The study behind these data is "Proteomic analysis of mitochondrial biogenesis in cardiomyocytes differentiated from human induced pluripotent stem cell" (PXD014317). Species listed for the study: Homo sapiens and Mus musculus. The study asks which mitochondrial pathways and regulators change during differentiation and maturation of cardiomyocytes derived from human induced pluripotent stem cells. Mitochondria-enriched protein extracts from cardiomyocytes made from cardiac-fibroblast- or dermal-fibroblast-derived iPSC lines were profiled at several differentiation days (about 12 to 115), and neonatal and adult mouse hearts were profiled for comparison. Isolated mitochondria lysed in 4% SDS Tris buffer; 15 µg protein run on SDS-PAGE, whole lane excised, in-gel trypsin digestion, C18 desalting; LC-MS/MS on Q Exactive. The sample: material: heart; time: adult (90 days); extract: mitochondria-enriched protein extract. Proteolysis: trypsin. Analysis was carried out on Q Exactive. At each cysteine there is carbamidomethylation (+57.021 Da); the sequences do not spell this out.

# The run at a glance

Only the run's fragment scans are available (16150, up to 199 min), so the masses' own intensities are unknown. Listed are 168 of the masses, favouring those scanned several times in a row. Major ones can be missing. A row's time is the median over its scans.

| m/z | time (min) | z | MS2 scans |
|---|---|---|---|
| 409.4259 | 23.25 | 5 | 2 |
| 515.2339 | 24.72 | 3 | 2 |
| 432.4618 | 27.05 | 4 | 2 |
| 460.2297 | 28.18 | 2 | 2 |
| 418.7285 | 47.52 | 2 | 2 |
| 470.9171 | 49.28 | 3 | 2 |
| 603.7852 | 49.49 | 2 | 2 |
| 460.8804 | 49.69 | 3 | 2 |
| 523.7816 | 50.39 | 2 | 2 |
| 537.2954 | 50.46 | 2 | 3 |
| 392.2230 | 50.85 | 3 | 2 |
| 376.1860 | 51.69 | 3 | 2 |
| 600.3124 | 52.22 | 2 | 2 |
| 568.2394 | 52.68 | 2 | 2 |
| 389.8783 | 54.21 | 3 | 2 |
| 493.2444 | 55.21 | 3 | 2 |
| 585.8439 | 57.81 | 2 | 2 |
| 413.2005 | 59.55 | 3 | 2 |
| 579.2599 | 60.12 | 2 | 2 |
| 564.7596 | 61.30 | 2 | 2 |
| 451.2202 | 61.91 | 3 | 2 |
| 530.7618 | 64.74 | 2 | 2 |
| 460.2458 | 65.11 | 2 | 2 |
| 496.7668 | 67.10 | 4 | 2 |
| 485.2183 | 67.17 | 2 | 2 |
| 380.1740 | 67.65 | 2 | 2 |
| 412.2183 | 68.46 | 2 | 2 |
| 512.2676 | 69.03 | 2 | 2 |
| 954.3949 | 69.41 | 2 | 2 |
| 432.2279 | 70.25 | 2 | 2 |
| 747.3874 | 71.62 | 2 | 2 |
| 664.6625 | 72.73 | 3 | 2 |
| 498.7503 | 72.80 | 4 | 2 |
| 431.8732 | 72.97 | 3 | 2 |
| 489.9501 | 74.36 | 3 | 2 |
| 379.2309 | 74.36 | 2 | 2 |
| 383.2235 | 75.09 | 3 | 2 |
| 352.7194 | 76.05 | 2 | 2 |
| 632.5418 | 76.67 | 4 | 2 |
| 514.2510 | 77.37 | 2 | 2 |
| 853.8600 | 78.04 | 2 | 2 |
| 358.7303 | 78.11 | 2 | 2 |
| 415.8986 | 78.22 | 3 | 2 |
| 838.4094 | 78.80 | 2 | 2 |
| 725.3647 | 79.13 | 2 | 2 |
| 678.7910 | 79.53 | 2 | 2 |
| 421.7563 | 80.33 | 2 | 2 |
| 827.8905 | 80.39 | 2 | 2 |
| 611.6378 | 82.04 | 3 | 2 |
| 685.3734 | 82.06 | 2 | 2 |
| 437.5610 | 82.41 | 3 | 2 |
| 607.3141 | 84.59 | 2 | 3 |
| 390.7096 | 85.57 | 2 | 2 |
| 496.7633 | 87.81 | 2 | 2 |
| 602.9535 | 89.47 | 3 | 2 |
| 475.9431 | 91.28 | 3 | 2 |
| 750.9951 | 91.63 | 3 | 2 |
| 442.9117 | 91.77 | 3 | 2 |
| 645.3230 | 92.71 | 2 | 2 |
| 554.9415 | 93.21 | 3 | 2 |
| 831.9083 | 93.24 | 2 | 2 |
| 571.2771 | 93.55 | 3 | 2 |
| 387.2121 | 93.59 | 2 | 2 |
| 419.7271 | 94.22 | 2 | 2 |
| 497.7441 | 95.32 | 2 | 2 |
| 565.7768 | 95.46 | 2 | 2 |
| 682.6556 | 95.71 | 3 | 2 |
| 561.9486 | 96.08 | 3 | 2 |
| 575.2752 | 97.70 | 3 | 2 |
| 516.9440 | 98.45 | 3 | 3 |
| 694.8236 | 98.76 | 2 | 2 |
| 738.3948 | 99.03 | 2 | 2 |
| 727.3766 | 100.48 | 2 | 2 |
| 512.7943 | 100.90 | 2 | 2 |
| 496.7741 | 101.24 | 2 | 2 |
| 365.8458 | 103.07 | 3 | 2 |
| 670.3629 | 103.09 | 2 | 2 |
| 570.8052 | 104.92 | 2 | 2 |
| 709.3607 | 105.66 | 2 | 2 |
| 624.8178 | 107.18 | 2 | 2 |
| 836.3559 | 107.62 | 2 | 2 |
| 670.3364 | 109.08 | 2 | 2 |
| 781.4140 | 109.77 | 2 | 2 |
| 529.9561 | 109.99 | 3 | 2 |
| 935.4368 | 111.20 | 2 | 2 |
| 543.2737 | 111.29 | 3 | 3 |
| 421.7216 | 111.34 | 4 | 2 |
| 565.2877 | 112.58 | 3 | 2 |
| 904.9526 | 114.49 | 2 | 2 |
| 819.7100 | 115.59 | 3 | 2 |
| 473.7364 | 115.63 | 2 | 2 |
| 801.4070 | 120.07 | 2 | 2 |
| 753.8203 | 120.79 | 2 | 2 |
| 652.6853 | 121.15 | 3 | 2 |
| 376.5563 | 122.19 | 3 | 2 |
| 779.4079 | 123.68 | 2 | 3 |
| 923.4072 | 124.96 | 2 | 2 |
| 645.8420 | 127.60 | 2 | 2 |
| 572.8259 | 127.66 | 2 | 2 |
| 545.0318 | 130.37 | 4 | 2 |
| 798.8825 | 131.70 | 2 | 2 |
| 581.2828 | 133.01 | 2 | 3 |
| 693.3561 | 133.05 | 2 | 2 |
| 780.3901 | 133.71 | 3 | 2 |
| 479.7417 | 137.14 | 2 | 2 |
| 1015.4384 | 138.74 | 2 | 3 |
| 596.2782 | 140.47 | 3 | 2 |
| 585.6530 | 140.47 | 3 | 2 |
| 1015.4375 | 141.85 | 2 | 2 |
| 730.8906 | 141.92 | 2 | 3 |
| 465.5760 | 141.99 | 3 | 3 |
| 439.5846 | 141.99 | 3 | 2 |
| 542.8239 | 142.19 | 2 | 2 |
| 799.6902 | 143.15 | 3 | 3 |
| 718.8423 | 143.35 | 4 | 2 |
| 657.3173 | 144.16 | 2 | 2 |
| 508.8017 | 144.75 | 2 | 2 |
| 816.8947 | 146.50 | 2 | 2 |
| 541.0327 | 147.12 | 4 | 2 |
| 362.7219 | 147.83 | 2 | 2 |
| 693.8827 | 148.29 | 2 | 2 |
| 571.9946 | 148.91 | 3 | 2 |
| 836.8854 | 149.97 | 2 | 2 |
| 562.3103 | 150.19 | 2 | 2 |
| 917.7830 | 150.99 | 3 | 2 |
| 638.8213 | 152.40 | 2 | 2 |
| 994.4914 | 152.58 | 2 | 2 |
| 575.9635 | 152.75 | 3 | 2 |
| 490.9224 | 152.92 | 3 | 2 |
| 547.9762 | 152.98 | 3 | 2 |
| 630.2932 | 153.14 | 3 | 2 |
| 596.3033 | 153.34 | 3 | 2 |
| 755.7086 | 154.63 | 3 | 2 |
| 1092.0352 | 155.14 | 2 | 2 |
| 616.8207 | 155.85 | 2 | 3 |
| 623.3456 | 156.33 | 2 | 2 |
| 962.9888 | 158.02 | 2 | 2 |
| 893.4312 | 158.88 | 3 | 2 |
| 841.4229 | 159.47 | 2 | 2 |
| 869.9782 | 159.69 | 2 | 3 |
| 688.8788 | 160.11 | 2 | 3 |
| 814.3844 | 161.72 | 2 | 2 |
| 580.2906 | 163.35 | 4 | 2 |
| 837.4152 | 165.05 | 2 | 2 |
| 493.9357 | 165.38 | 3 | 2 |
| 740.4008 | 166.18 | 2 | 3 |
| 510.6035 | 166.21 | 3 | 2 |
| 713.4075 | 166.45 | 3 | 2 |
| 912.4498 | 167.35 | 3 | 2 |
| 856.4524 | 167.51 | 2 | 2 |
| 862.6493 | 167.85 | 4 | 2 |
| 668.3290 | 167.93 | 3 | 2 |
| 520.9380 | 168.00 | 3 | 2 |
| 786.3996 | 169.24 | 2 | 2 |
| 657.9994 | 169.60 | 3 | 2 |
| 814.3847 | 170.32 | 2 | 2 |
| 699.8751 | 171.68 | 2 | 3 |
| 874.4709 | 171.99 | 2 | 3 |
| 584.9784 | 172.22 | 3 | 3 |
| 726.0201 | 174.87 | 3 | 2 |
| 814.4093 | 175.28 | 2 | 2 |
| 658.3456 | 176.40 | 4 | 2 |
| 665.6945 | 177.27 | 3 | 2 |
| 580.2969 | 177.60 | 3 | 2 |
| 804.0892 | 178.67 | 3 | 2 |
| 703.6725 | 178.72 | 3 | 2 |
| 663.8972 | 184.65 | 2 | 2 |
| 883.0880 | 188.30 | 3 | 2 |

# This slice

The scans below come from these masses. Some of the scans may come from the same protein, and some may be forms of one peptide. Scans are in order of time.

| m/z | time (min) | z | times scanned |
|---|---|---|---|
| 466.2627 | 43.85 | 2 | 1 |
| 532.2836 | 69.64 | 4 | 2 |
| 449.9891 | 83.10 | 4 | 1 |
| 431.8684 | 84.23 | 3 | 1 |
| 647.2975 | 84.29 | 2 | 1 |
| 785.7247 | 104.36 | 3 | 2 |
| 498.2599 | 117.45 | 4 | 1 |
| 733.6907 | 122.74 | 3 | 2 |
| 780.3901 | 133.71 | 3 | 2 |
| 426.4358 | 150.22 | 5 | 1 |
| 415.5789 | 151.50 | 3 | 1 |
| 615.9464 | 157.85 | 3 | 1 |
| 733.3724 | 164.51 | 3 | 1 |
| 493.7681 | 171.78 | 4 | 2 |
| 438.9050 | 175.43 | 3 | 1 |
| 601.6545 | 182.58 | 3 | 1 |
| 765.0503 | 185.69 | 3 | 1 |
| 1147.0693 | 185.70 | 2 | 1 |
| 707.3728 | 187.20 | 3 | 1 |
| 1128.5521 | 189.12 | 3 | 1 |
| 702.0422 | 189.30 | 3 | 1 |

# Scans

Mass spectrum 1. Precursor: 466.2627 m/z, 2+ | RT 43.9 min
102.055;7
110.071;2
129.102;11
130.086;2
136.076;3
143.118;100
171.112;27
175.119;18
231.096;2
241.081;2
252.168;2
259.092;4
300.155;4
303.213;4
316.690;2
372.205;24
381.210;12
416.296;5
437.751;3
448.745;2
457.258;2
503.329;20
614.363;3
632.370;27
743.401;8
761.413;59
First choice: GIEESLKR [0.50]; GIEESLRK [0.45]
Different peptides fit this precursor.
Annotation for the first candidate:
y1 175.119
y2 303.213
y3 416.296
y4 503.329
y4 2+ 252.168
y5 632.370
y5 2+ 316.690
y6 761.413
y6 2+ 381.210
y7 2+ 437.751
b2 171.112
b3 300.155
y5-H2O 614.363
y6-H2O 743.401
y6-H2O 2+ 372.205
a2 143.118
precursor-H2O 2+ 457.258
int(EE-CO) 231.096
int(EE-H2O) 241.081
int(EE) 259.092
Imm-E 102.055

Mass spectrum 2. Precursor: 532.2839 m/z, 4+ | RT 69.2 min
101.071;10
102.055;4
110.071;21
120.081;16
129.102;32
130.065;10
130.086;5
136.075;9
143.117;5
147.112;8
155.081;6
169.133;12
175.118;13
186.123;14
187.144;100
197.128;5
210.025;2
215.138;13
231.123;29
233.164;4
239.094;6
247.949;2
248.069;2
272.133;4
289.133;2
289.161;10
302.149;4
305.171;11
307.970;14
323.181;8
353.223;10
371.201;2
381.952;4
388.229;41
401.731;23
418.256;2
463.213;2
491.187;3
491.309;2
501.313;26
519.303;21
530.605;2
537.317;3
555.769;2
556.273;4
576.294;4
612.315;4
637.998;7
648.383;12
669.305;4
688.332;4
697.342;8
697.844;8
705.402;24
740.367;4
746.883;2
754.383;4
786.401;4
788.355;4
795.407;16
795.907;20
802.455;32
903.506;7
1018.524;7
First choice: TLGKHPVSCKDTPGFIVNR [0.99]
Annotation:
y1 175.118
y2 289.161
y3 388.229
y4 501.313
y5 648.383
y6 705.402
y7 802.455
y7 2+ 401.731
y8 903.506
y9 1018.524
y12 2+ 697.342
y13 2+ 746.883
y14 2+ 795.407
y14 3+ 530.605
y15 3+ 576.294
y17 3+ 637.998
b2 215.138
b5 537.317
b11 2+ 612.315
y2-NH3 272.133
y3-NH3 371.201
y14-H2O 2+ 786.401
b2-H2O 197.128
b5-H2O 519.303
a2 187.144
int(PG) 155.081
int(GK) 186.123
int(SC) 248.069
int(CK) 289.133
int(PGF) 302.149
int(GKH) 323.181
int(SCKD) 491.187
Imm-H 110.071
Imm-F 120.081
y12 2+ iso1 697.844
y14 2+ iso1 795.907

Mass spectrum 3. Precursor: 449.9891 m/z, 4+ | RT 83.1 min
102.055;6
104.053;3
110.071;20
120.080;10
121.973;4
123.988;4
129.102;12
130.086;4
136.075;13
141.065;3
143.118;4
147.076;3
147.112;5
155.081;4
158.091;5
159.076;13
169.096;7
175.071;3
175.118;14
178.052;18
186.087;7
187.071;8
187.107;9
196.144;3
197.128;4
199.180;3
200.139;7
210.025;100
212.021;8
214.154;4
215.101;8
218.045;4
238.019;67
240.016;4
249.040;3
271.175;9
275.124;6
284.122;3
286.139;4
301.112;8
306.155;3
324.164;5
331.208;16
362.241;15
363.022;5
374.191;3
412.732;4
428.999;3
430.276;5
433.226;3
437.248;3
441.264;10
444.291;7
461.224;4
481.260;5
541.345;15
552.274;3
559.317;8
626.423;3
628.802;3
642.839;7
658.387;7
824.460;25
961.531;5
First choice: VDANISVHHPGEPLGVR [0.99]
Annotation:
y1 175.118
y3 331.208
y4 444.291
y5 541.345
y5 2+ 271.175
y8 824.460
y8 2+ 412.732
y9 2+ 481.260
y12 2+ 642.839
b2 215.101
b3 286.139
b12 2+ 628.802
y1-NH3 158.091
a2 187.107
int(PGE) 284.122
int(DAN) 301.112
int(SVH-H2O) 306.155
int(SVH) 324.164
int(VHH) 374.191
int(ISVH) 437.248
int(SVHH) 461.224
Imm-E 102.055
Imm-H 110.071

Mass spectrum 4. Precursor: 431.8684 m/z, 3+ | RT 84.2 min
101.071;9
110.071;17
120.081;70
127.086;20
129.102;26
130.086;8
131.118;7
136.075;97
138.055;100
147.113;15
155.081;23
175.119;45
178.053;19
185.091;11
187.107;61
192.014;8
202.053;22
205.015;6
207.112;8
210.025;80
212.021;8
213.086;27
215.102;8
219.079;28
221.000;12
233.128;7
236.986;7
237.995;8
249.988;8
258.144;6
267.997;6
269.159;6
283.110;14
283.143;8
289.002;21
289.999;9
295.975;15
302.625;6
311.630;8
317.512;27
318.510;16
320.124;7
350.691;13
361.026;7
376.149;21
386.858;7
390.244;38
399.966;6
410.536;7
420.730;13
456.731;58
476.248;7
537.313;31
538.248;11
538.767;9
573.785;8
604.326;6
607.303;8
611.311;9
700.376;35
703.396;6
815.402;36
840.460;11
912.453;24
First choice: AM[Oxidation]YPDYFSKR [0.99]
Annotation:
y1 175.119
y3 390.244
y4 537.313
y4 2+ 269.159
y5 700.376
y5 2+ 350.691
y6 815.402
y7 912.453
y7 2+ 456.731
b2 219.079
b2-CH4SO 155.081
precursor-CH4SO 3+ 410.536
int(YPD) 376.149
Imm-F 120.081
Imm-Y 136.075

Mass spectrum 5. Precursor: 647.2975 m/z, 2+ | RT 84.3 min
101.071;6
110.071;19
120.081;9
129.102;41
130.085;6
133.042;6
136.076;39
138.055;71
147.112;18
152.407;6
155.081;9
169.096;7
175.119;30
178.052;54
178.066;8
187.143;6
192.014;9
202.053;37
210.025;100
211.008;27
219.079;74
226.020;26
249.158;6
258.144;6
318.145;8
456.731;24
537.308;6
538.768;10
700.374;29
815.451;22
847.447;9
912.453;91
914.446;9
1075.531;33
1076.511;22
The same neutral mass as scan 4, in a different charge state and at about the same time. Recurring here: scan 4's b2, y1, y4, y5, y7 and y7 2+.
First choice: AM[Oxidation]YPDYFSKR [0.99]
Annotation:
y1 175.119
y4 537.308
y5 700.374
y7 912.453
y7 2+ 456.731
b2 219.079
b2-CH4SO 155.081
b3-CH4SO 318.145
Imm-F 120.081
Imm-Y 136.076

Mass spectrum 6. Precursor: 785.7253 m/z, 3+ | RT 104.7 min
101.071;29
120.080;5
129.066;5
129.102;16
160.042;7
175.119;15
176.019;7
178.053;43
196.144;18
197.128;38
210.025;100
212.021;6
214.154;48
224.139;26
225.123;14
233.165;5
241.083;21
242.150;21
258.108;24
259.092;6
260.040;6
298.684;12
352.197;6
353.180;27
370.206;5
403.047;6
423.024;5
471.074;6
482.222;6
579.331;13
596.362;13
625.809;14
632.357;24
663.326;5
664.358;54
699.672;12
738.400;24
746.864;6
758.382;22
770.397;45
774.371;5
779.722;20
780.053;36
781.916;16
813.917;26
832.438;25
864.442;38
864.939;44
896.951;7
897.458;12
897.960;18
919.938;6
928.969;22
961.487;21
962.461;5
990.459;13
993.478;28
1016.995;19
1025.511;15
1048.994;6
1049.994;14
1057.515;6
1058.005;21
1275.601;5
First choice: QLQEETSPDGIM[Oxidation]TEALPPARR [0.90]
Annotation:
y1 175.119
y5 596.362
y5 2+ 298.684
y12 2+ 664.358
y14 2+ 770.397
y15 2+ 813.917
y16 2+ 864.442
y17 2+ 928.969
y18 2+ 993.478
y19 2+ 1057.515
b2 242.150
b3 370.206
y5-NH3 579.331
y12-CH4SO 2+ 632.357
y14-CH4SO 2+ 738.400
y15-CH4SO 2+ 781.916
y16-CH4SO 2+ 832.438
y18-CH4SO 2+ 961.487
y19-CH4SO 2+ 1025.511
y19-NH3 2+ 1048.994
b2-H2O 224.139
b2-NH3 225.123
b3-H2O 352.197
b3-NH3 353.180
b4-NH3 482.222
a1 101.071
a2 214.154
precursor-H2O 3+ 779.722
precursor-NH3 3+ 780.053
int(EE-H2O) 241.083
int(QE) 258.108
int(EE) 259.092
y16 2+ iso1 864.939

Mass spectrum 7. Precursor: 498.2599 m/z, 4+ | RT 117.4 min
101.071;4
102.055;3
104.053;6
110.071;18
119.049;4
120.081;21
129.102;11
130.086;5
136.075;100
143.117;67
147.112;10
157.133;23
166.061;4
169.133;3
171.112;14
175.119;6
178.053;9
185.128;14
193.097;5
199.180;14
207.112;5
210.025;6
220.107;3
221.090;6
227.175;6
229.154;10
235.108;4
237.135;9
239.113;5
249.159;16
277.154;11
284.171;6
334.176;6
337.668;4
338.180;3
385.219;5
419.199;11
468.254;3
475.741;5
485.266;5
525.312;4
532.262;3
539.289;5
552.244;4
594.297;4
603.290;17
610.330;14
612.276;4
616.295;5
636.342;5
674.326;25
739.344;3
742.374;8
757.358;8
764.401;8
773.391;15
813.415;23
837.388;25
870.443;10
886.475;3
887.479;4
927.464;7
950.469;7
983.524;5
First choice: GLVHTQAGYLLYAAM[Oxidation]THK [0.99]
Annotation:
y1 147.112
y2 284.171
y3 385.219
y5 603.290
y6 674.326
y6 2+ 337.668
y7 837.388
y7 2+ 419.199
y8 950.469
y8 2+ 475.741
b2 171.112
b6 636.342
b8 764.401
b9 927.464
y1-H2O 129.102
y1-NH3 130.086
y4-CH4SO 468.254
y5-CH4SO 539.289
y6-CH4SO 610.330
y7-CH4SO 773.391
y8-CH4SO 886.475
a2 143.117
int(GY-CO) 193.097
int(LL-CO) 199.180
int(YA-CO) 207.112
int(GY) 221.090
int(LL) 227.175
int(YA) 235.108
int(VH) 237.135
int(HT) 239.113
int(YL-CO) 249.159
int(YL) 277.154
int(GYL) 334.176
int(VHT) 338.180
Imm-Q 101.071
Imm-M 104.053
Imm-H 110.071
Imm-Y 136.075

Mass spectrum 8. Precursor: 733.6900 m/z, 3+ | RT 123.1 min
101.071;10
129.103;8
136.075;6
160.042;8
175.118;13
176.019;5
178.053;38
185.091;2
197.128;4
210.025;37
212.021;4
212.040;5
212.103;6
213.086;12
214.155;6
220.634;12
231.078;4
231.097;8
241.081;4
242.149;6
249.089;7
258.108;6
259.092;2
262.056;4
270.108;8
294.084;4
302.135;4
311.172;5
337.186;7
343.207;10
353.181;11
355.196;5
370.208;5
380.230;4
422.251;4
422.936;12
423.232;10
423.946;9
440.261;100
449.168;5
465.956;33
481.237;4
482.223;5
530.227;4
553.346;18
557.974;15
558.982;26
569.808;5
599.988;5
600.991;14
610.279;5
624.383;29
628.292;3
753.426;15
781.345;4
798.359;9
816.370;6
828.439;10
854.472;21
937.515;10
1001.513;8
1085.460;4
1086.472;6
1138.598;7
Compared with scan 6, the neutral mass is about 156.11 Da lighter. Shared peaks include scan 6's b2, b3 and y1. Moved by the same mass, divided by the ion's charge: that scan's y5 to 440.261 (y4 here), y5 2+ to 220.634 (y4 2+ here).
First choice: QLQEETSPDGIM[Oxidation]TEALPPAR [0.99]
Annotation:
y1 175.118
y3 343.207
y4 440.261
y4 2+ 220.634
y5 553.346
y6 624.383
y7 753.426
y8 854.472
y9 1001.513
b2 242.149
b3 370.208
b5 628.292
b7 816.370
b10 1085.460
y4-H2O 422.251
y4-NH3 423.232
y9-CH4SO 937.515
b3-NH3 353.181
b4-H2O 481.237
b4-NH3 482.223
b5-H2O 610.279
b7-H2O 798.359
a1 101.071
a2 214.155
int(SP) 185.091
int(PD) 213.086
int(M[Oxidation]T-H2O) 231.078
int(ET) 231.097
int(EE-H2O) 241.081
int(M[Oxidation]T) 249.089
int(QE) 258.108
int(EE) 259.092
int(PDG) 270.108
int(TEA) 302.135
int(M[Oxidation]TEA) 449.168
int(PDGIM[Oxidation]) 530.227
b10 iso1 1086.472

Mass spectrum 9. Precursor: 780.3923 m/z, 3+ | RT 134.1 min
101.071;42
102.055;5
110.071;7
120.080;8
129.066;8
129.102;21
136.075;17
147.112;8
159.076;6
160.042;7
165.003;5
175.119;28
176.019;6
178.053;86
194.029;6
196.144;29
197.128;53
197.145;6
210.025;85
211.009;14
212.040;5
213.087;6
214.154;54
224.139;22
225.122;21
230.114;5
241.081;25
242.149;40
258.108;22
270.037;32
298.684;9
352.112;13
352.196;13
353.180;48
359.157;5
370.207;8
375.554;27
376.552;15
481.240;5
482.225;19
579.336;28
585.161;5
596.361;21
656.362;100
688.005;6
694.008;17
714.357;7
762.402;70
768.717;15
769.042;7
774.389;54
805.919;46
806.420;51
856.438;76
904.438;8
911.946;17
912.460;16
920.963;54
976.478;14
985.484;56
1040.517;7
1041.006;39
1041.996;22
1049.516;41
Compared with scan 6, this peptide measures about 16.00 Da lighter. The peaks in common include scan 6's b2, b3, y1, y5 and y5 2+. Shifted by that mass, divided by the ion's charge: that scan's y12 2+ to 656.362, y14 2+ to 762.402, y15 2+ to 805.919, y16 2+ to 856.438, y17 2+ to 920.963.
First choice: QLQEETSPDGIMTEALPPARR [0.90]
Annotation:
y1 175.119
y5 596.361
y5 2+ 298.684
y12 2+ 656.362
y14 2+ 762.402
y15 2+ 805.919
y16 2+ 856.438
y17 2+ 920.963
y18 2+ 985.484
y19 2+ 1049.516
b2 242.149
b3 370.207
y5-NH3 579.336
y18-H2O 2+ 976.478
y19-H2O 2+ 1040.517
y19-NH3 2+ 1041.006
b2-H2O 224.139
b2-NH3 225.122
b3-H2O 352.196
b3-NH3 353.180
b4-H2O 481.240
b4-NH3 482.225
a1 101.071
a2 214.154
precursor-H2O 3+ 774.389
int(PD) 213.087
int(QE-CO) 230.114
int(QE) 258.108
Imm-E 102.055
y15 2+ iso1 806.420

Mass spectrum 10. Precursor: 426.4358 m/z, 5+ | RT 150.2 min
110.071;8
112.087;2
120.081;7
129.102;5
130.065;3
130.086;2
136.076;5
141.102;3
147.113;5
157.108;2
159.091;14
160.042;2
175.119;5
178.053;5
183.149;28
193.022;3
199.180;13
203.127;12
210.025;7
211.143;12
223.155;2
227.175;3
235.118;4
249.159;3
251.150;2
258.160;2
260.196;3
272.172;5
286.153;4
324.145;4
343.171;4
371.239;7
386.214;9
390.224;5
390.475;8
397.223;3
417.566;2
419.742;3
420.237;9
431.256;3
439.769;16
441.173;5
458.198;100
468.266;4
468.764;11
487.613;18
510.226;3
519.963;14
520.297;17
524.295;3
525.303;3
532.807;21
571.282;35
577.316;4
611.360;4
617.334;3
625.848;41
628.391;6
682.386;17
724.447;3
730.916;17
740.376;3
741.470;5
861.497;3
First choice: REGDLPPLWWHIVTRPR [0.99]
Annotation:
y1 175.119
y2 272.172
y5 628.391
y6 741.470
y6 2+ 371.239
y7 2+ 439.769
y8 2+ 532.807
y9 2+ 625.848
y9 3+ 417.566
y10 2+ 682.386
y11 2+ 730.916
y11 3+ 487.613
y12 3+ 519.963
b2 286.153
b3 343.171
b4 458.198
b5 571.282
y1-H2O 157.108
y5-NH3 611.360
y6-NH3 724.447
y7-NH3 861.497
y7-NH3 2+ 431.256
y8-NH3 2+ 524.295
y9-NH3 2+ 617.334
b4-NH3 441.173
int(LP-CO) 183.149
int(LP) 211.143
int(HI-CO) 223.155
int(HI) 251.150
int(WH) 324.145
int(PLW) 397.223
int(WWH) 510.226
Imm-H 110.071
Imm-R-NH3 112.087
Imm-W 159.091
y12 3+ iso1 520.297

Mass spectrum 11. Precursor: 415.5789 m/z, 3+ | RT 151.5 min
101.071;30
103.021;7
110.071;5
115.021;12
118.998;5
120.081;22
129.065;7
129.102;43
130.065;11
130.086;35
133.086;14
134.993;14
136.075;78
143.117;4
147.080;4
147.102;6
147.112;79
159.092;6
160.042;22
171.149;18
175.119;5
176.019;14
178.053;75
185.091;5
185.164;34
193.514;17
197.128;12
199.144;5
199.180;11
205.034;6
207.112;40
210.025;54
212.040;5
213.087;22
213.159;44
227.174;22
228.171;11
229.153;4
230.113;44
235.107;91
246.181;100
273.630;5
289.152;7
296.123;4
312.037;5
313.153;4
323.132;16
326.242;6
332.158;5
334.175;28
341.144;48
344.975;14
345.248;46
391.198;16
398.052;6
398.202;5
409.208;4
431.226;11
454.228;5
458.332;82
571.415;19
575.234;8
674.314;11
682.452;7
First choice: YAVPDQILVVK [0.99]
Annotation:
y1 147.112
y2 246.181
y3 345.248
y4 458.332
y5 571.415
b2 235.107
b3 334.175
b4 431.226
b6 674.314
y1-H2O 129.102
y1-NH3 130.086
y2-H2O 228.171
y2-NH3 229.153
y6-NH3 682.452
a2 207.112
int(VV-CO) 171.149
int(PD-CO) 185.091
int(LV-CO) 185.164
int(VP) 197.128
int(VV) 199.144
int(IL-CO) 199.180
int(PD) 213.087
int(LV) 213.159
int(IL) 227.174
int(ILV) 326.242
int(PDQ) 341.144
int(PDQI) 454.228
Imm-Q 101.071
Imm-Y 136.075

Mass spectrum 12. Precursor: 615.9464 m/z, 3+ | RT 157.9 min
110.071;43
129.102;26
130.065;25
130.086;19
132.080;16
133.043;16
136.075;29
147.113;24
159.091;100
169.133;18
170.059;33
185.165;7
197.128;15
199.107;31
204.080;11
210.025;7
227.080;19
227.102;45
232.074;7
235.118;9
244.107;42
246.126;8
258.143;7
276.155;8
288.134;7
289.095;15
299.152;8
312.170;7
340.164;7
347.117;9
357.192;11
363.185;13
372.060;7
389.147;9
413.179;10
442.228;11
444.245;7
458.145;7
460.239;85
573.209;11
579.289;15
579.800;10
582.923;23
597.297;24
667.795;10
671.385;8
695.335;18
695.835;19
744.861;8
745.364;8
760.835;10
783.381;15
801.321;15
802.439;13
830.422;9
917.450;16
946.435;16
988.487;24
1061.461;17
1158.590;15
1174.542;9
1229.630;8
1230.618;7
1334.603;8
First choice: VPEWCLDYWHPSEK [0.99]
Annotation:
y1 147.113
y2 276.155
y3 363.185
y4 460.239
y5 597.297
y5 2+ 299.152
y6 783.381
y7 946.435
y8 1061.461
y9 1174.542
y10 2+ 667.795
y11 2+ 760.835
y13 3+ 582.923
b2 197.128
y1-H2O 129.102
y1-NH3 130.086
y2-H2O 258.143
y4-H2O 442.228
y5-H2O 579.289
a2 169.133
int(PE-CO) 199.107
int(PE) 227.102
int(HP) 235.118
int(WC) 347.117
int(CLD) 389.147
int(PEW) 413.179
int(PEWC) 573.209
int(PEWCLD) 801.321
Imm-H 110.071
Imm-C(cam) 133.043
Imm-Y 136.075
Imm-W 159.091

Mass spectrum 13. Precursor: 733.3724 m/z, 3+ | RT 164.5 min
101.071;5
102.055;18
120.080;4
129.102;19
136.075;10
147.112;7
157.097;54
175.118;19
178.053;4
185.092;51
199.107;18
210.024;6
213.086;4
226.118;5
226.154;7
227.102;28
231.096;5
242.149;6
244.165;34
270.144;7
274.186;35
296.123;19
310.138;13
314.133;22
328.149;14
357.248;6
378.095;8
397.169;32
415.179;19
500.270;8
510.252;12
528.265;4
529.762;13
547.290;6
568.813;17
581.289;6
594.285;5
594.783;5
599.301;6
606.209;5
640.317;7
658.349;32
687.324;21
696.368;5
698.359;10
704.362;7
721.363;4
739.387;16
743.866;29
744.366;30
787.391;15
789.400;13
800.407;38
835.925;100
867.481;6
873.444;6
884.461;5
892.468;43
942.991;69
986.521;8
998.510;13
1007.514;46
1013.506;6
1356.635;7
First choice: SPETIALIWERDEPGTEVR [0.99]
Annotation:
y1 175.118
y2 274.186
y6 658.349
y7 787.391
y9 2+ 529.762
y10 2+ 594.285
y11 2+ 687.324
y12 2+ 743.866
y13 2+ 800.407
y14 2+ 835.925
y15 2+ 892.468
y16 2+ 942.991
y17 2+ 1007.514
y18 3+ 704.362
b2 185.092
b3 314.133
b4 415.179
b5 528.265
b6 599.301
y17-H2O 2+ 998.510
b3-H2O 296.123
b4-H2O 397.169
b5-H2O 510.252
b6-H2O 581.289
a2 157.097
a5 500.270
int(PE-CO) 199.107
int(ET-H2O) 213.086
int(PE) 227.102
int(ET) 231.096
int(PET-H2O) 310.138
int(PET) 328.149
Imm-E 102.055
y10 2+ iso1 594.783
y12 2+ iso1 744.366

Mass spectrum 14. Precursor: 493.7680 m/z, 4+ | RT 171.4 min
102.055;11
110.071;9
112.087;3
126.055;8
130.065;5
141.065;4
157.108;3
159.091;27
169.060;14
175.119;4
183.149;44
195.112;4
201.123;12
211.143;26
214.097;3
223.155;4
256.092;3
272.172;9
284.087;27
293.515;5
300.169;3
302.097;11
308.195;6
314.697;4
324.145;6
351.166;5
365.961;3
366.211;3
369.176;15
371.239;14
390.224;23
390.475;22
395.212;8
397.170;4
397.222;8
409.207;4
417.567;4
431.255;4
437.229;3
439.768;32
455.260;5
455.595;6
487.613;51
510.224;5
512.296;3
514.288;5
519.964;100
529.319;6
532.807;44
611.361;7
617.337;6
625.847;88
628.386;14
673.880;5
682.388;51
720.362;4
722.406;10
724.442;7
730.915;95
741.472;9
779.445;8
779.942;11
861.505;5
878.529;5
Compared with scan 10, the neutral mass is about 156.10 Da lighter. The peaks in common include that scan's y7 2+, y8 2+, y9 2+, y9 3+, y10 2+, y11 2+, y11 3+ and y12 3+. Moved by the same mass: scan 10's b4 to 302.097 (b3 here).
First choice: EGDLPPLWWHIVTRPR [0.99]
Annotation:
y1 175.119
y2 272.172
y4 529.319
y5 628.386
y5 2+ 314.697
y6 741.472
y6 2+ 371.239
y7 878.529
y7 2+ 439.768
y7 3+ 293.515
y8 2+ 532.807
y9 2+ 625.847
y9 3+ 417.567
y10 2+ 682.388
y10 3+ 455.260
y11 2+ 730.915
y11 3+ 487.613
y12 2+ 779.445
y12 3+ 519.964
b3 302.097
y1-H2O 157.108
y4-NH3 512.296
y5-NH3 611.361
y6-NH3 724.442
y7-NH3 861.505
y7-NH3 2+ 431.255
y9-NH3 2+ 617.337
y10-NH3 2+ 673.880
y11-NH3 2+ 722.406
b2-H2O 169.060
b3-H2O 284.087
b4-H2O 397.170
a1 102.055
int(LP-CO) 183.149
int(PP) 195.112
int(VT) 201.123
int(LP) 211.143
int(LW) 300.169
int(LPP) 308.195
int(WH) 324.145
int(PLW) 397.222
int(WHI) 437.229
int(WWH) 510.224
int(PLWWH) 720.362
Imm-H 110.071
Imm-R-NH3 112.087
Imm-W 159.091
y10 3+ iso1 455.595
y12 2+ iso1 779.942

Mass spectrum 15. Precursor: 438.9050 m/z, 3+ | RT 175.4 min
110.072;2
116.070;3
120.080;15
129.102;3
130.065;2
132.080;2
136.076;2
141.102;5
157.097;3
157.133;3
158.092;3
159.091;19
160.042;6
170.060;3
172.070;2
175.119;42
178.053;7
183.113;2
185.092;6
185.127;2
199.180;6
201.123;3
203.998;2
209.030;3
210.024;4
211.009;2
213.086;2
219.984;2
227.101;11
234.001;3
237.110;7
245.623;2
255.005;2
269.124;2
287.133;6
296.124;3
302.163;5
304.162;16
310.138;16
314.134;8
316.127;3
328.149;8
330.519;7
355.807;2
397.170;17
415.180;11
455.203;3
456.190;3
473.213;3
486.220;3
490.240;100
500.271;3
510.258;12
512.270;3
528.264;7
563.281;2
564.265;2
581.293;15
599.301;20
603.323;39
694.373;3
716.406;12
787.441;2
Against scan 13, the neutral mass is about 883.40 Da lighter. Recurring here: that scan's b2, b3, b4, b5, b6 and y1. Moved by the same mass, divided by the ion's charge: that scan's y11 2+ to 245.623 (y3 2+ here), y12 2+ to 302.163 (y4 2+ here).
First choice: SPETIALIWER [0.99]
Annotation:
y1 175.119
y2 304.162
y3 490.240
y3 2+ 245.623
y4 603.323
y4 2+ 302.163
y5 716.406
y6 787.441
b2 185.092
b3 314.134
b4 415.180
b5 528.264
b6 599.301
y1-NH3 158.092
y2-NH3 287.133
y3-NH3 473.213
y3-NH3 2+ 237.110
b3-H2O 296.124
b4-H2O 397.170
b5-H2O 510.258
b6-H2O 581.293
b7-H2O 694.373
a2 157.097
a5 500.271
int(IA-CO) 157.133
int(IA) 185.127
int(PE) 227.101
int(PET-H2O) 310.138
int(WE) 316.127
int(PET) 328.149
int(PETIA) 512.270
Imm-W 159.091

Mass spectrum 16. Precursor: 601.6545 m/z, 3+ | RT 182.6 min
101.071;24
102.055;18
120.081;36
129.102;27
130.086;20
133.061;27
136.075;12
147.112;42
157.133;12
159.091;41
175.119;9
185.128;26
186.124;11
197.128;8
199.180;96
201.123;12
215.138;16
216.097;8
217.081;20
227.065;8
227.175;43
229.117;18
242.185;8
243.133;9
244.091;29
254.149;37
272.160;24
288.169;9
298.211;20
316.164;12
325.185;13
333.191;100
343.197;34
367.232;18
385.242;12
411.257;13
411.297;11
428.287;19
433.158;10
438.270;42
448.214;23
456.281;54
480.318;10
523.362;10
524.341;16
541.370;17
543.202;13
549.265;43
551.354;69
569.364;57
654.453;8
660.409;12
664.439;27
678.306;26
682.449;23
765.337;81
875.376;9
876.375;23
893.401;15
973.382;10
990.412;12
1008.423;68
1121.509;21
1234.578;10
First choice: ILGTLALIDQSETDWK [0.98]
Annotation:
y1 147.112
y2 333.191
y3 448.214
y4 549.265
y5 678.306
y6 765.337
y7 893.401
y8 1008.423
y9 1121.509
b2 227.175
b4 385.242
b6 569.364
b7 682.449
y1-H2O 129.102
y1-NH3 130.086
y2-NH3 316.164
y3-NH3 2+ 216.097
y7-NH3 876.375
y8-H2O 990.412
b4-H2O 367.232
b5-H2O 480.318
b6-H2O 551.354
b7-H2O 664.439
a2 199.180
a6 541.370
a7 654.453
int(LA-CO) 157.133
int(LA) 185.128
int(TL-H2O) 197.128
int(ID-CO) 201.123
int(TL) 215.138
int(SE) 217.081
int(ID) 229.117
int(DQ) 244.091
int(LGT-H2O) 254.149
int(LGT) 272.160
int(LAL) 298.211
int(GTLA) 343.197
int(LALI) 411.297
int(SETD) 433.158
Imm-Q 101.071
Imm-E 102.055
Imm-W 159.091

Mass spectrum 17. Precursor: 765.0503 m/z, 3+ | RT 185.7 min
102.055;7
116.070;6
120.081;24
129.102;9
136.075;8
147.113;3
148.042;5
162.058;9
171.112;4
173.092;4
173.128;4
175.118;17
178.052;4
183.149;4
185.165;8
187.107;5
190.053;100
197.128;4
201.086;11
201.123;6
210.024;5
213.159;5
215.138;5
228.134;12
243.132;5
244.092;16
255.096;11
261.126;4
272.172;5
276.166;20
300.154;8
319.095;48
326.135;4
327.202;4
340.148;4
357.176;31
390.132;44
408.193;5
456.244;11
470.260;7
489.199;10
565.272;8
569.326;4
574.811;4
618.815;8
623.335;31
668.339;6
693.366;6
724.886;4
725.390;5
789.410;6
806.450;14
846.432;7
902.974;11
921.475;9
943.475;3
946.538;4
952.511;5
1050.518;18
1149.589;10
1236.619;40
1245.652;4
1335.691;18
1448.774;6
First choice: [Acetyl]-M[Oxidation]EAVLNELVSVEDLKNFER [0.99]
Annotation:
y1 175.118
y4 565.272
y5 693.366
y6 806.450
y7 921.475
y8 1050.518
y9 1149.589
y10 1236.619
y10 2+ 618.815
y11 1335.691
y12 1448.774
y12 2+ 724.886
y13 2+ 789.410
y14 2+ 846.432
y15 2+ 902.974
y16 2+ 952.511
b1 190.053
b2 319.095
b3 390.132
b4 489.199
b2-CH4SO 255.096
b3-CH4SO 326.135
a1 162.058
int(AV) 171.112
int(EA-CO) 173.092
int(VL-CO) 185.165
int(VS) 187.107
int(EA) 201.086
int(VL) 213.159
int(EL-CO) 215.138
int(LN) 228.134
int(EL) 243.132
int(NE) 244.092
int(EAV) 300.154
int(VLN) 327.202
int(LNE) 357.176
int(VLNE) 456.244
int(LNEL) 470.260
Imm-E 102.055
Imm-F 120.081
y12 2+ iso1 725.390

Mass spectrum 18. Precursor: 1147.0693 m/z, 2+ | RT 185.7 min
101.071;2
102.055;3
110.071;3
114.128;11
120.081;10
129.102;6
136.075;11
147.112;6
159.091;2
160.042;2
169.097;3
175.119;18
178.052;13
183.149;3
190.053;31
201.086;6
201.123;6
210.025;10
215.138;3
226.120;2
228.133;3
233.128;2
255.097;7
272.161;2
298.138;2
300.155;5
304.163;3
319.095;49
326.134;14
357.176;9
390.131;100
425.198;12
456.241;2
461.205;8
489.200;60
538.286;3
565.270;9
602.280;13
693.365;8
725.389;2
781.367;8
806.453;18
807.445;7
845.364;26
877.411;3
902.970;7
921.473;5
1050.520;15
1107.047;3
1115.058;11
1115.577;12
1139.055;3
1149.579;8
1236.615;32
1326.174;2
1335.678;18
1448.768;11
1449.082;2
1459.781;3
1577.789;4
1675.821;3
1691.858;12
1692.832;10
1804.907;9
Same neutral mass as scan 17, in a different charge state and at about the same time. The peaks in common include scan 17's y6, y7, y8, y9, y10, y11, y12 and y15 2+.
First choice: [Acetyl]-M[Oxidation]EAVLNELVSVEDLKNFER [0.99]
Annotation:
y1 175.119
y2 304.163
y4 565.270
y5 693.365
y6 806.453
y7 921.473
y8 1050.520
y9 1149.579
y10 1236.615
y11 1335.678
y12 1448.768
y13 1577.789
y14 1691.858
y15 2+ 902.970
b1 190.053
b2 319.095
b3 390.131
b4 489.200
b5 602.280
b7 845.364
b2-CH4SO 255.097
b3-CH4SO 326.134
b4-CH4SO 425.198
b5-CH4SO 538.286
b7-CH4SO 781.367
a4 461.205
int(EA) 201.086
int(LN) 228.133
int(EAV) 300.155
int(LNE) 357.176
int(VLNE) 456.241
Imm-E 102.055
Imm-F 120.081

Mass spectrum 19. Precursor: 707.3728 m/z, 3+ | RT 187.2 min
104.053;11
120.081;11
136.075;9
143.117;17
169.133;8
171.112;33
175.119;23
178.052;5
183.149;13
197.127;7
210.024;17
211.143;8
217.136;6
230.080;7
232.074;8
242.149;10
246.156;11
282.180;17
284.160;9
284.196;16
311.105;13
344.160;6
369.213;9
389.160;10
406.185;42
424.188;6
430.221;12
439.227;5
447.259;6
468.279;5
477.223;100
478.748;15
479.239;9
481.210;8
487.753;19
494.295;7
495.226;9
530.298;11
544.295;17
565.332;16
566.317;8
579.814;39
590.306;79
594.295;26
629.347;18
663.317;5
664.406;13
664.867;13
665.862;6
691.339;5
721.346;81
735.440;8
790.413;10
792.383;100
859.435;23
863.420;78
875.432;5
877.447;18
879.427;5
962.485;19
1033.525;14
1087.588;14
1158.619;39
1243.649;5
First choice: VAIYM[Oxidation]PVSPLAVAAMLACAR [0.99]
Annotation:
y1 175.119
y2 246.156
y3 406.185
y4 477.223
y5 590.306
y6 721.346
y7 792.383
y8 863.420
y9 962.485
y10 1033.525
b2 171.112
b3 284.196
b4 447.259
b5 594.295
b7 790.413
b8 877.447
b10 1087.588
b11 1158.619
y3-NH3 389.160
b5-CH4SO 530.298
b8-H2O 859.435
a2 143.117
int(PV-CO) 169.133
int(PL-CO) 183.149
int(PV) 197.127
int(PL) 211.143
int(AC) 232.074
int(AVA) 242.149
int(PLA) 282.180
int(PVS) 284.160
int(YM[Oxidation]) 311.105
int(M[Oxidation]PV) 344.160
int(SPLA) 369.213
int(IYM[Oxidation]) 424.188
int(PVSPL) 494.295
int(AIYM[Oxidation]) 495.226
int(PVSPLA) 565.332
Imm-M 104.053
Imm-Y 136.075

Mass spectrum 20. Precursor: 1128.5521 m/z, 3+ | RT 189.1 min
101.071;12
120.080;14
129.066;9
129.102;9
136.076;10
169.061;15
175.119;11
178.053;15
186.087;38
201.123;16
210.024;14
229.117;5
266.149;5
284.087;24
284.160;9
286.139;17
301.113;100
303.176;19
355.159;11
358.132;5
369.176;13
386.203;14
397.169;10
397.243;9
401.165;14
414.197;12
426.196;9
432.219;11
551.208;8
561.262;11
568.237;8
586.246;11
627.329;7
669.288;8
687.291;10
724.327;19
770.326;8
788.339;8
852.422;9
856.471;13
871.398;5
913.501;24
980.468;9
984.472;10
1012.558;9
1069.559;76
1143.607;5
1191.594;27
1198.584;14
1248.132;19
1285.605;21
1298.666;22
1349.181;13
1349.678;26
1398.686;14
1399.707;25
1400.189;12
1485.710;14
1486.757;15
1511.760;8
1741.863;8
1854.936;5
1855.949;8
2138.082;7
First choice: GQDLGDTTTLEDPSVITEILSAFQKYEEQR [0.99]
Annotation:
y1 175.119
y2 303.176
y3 432.219
y4 561.262
y5 724.327
y6 852.422
y7 980.468
y9 1198.584
y10 1285.605
y11 1398.686
y14 1741.863
y15 1854.936
y18 2138.082
y18 2+ 1069.559
y20 2+ 1191.594
y21 2+ 1248.132
y22 2+ 1298.666
y23 2+ 1349.181
y24 2+ 1399.707
y26 2+ 1485.710
b2 186.087
b3 301.113
b4 414.197
b6 586.246
b7 687.291
b8 788.339
b2-NH3 169.061
b3-NH3 284.087
b4-NH3 397.169
b6-H2O 568.237
b7-H2O 669.288
b8-H2O 770.326
b10-H2O 984.472
a4 386.203
int(LS) 201.123
int(DL) 229.117
int(PSV-H2O) 266.149
int(PSV) 284.160
int(DLG) 286.139
int(PSVI) 397.243
int(DLGD) 401.165
int(PSVITE) 627.329
Imm-Q 101.071
Imm-F 120.080
Imm-Y 136.076
y23 2+ iso1 1349.678
y15 iso1 1855.949

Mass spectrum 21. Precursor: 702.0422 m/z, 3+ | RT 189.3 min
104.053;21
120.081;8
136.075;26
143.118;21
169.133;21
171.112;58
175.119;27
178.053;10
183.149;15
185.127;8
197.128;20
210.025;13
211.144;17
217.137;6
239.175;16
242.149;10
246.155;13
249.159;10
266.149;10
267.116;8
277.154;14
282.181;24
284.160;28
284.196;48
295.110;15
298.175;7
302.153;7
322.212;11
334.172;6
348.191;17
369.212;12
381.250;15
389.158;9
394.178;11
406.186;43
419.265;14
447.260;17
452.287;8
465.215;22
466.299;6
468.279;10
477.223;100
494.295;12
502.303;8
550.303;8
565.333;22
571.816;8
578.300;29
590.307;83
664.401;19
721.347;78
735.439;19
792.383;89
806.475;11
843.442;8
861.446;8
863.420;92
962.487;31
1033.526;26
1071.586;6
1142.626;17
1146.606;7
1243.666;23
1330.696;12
Against scan 19, the neutral mass is about 15.99 Da lighter. Recurring here: scan 19's y3, y4, y5, y6, y7, y8, y9 and y10. Shifted by that mass: scan 19's b5 to 578.300, b8 to 861.446, b10 to 1071.586, b11 to 1142.626.
First choice: VAIYMPVSPLAVAAMLACAR [0.99]
Annotation:
y1 175.119
y2 246.155
y3 406.186
y4 477.223
y5 590.307
y6 721.347
y7 792.383
y8 863.420
y9 962.487
y10 1033.526
y11 1146.606
y12 1243.666
y13 1330.696
b2 171.112
b3 284.196
b4 447.260
b5 578.300
b8 861.446
b10 1071.586
b11 1142.626
y3-NH3 389.158
b8-H2O 843.442
a2 143.118
a4 419.265
a5 550.303
int(PV-CO) 169.133
int(PL-CO) 183.149
int(AI) 185.127
int(PV) 197.128
int(PL) 211.144
int(AVA) 242.149
int(IY-CO) 249.159
int(PVS-H2O) 266.149
int(YM-CO) 267.116
int(IY) 277.154
int(PLA) 282.181
int(PVS) 284.160
int(YM) 295.110
int(SPL) 298.175
int(AIY) 348.191
int(SPLA) 369.212
int(PLAV) 381.250
int(PLAVA) 452.287
int(PVSPL) 494.295
int(PVSPLA) 565.333
Imm-M 104.053
Imm-Y 136.075

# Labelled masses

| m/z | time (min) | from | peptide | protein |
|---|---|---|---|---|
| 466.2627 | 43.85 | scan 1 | GIEESLKR (uncertain) | Hadh, if the peptide is right |
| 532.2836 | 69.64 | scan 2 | TLGKHPVSCKDTPGFIVNR | Hadh |
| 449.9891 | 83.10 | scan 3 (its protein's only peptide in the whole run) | VDANISVHHPGEPLGVR | GATB (rests on one peptide) |
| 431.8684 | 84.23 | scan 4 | AM[Oxidation]YPDYFSKR | Ndufb9 |
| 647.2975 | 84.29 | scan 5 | AM[Oxidation]YPDYFSKR | Ndufb9 |
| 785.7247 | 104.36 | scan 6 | QLQEETSPDGIM[Oxidation]TEALPPARR | Ndufb9 |
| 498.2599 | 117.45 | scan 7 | GLVHTQAGYLLYAAM[Oxidation]THK | Acss1 |
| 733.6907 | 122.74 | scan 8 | QLQEETSPDGIM[Oxidation]TEALPPAR | Ndufb9 |
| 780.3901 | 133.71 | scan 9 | QLQEETSPDGIMTEALPPARR | Ndufb9 |
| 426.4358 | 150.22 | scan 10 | REGDLPPLWWHIVTRPR | Ndufb9 |
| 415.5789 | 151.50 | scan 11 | YAVPDQILVVK | Acss1 |
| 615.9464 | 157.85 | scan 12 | VPEWCLDYWHPSEK | Ndufb9 |
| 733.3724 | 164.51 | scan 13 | SPETIALIWERDEPGTEVR | Acss1 |
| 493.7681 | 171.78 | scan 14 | EGDLPPLWWHIVTRPR | Ndufb9 |
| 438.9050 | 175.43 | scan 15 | SPETIALIWER | Acss1 |
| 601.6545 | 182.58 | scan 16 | ILGTLALIDQSETDWK | Ppa2 |
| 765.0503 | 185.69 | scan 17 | [Acetyl]-M[Oxidation]EAVLNELVSVEDLKNFER | Fis1 |
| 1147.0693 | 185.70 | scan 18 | [Acetyl]-M[Oxidation]EAVLNELVSVEDLKNFER | Fis1 |
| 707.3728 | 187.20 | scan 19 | VAIYM[Oxidation]PVSPLAVAAMLACAR | Acss1 |
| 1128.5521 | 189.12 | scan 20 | GQDLGDTTTLEDPSVITEILSAFQKYEEQR | Acss1 |
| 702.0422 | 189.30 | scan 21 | VAIYMPVSPLAVAAMLACAR | Acss1 |

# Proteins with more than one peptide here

- Scans 4, 5, 6, 8, 9, 10, 12 and 14: 6 peptides of NADH dehydrogenase [ubiquinone] 1 beta subcomplex subunit 9 (Ndufb9, Q9CQJ8). These scans cover residues 99-122 and 139-175 of its 179 residues.
- Scans 7, 11, 13, 15, 19, 20 and 21: 6 peptides of Acetyl-coenzyme A synthetase 2-like, mitochondrial (Acss1, Q99NB1). These scans cover residues 115-133, 161-180, 296-313, 616-626 and 649-678 of its 682 residues.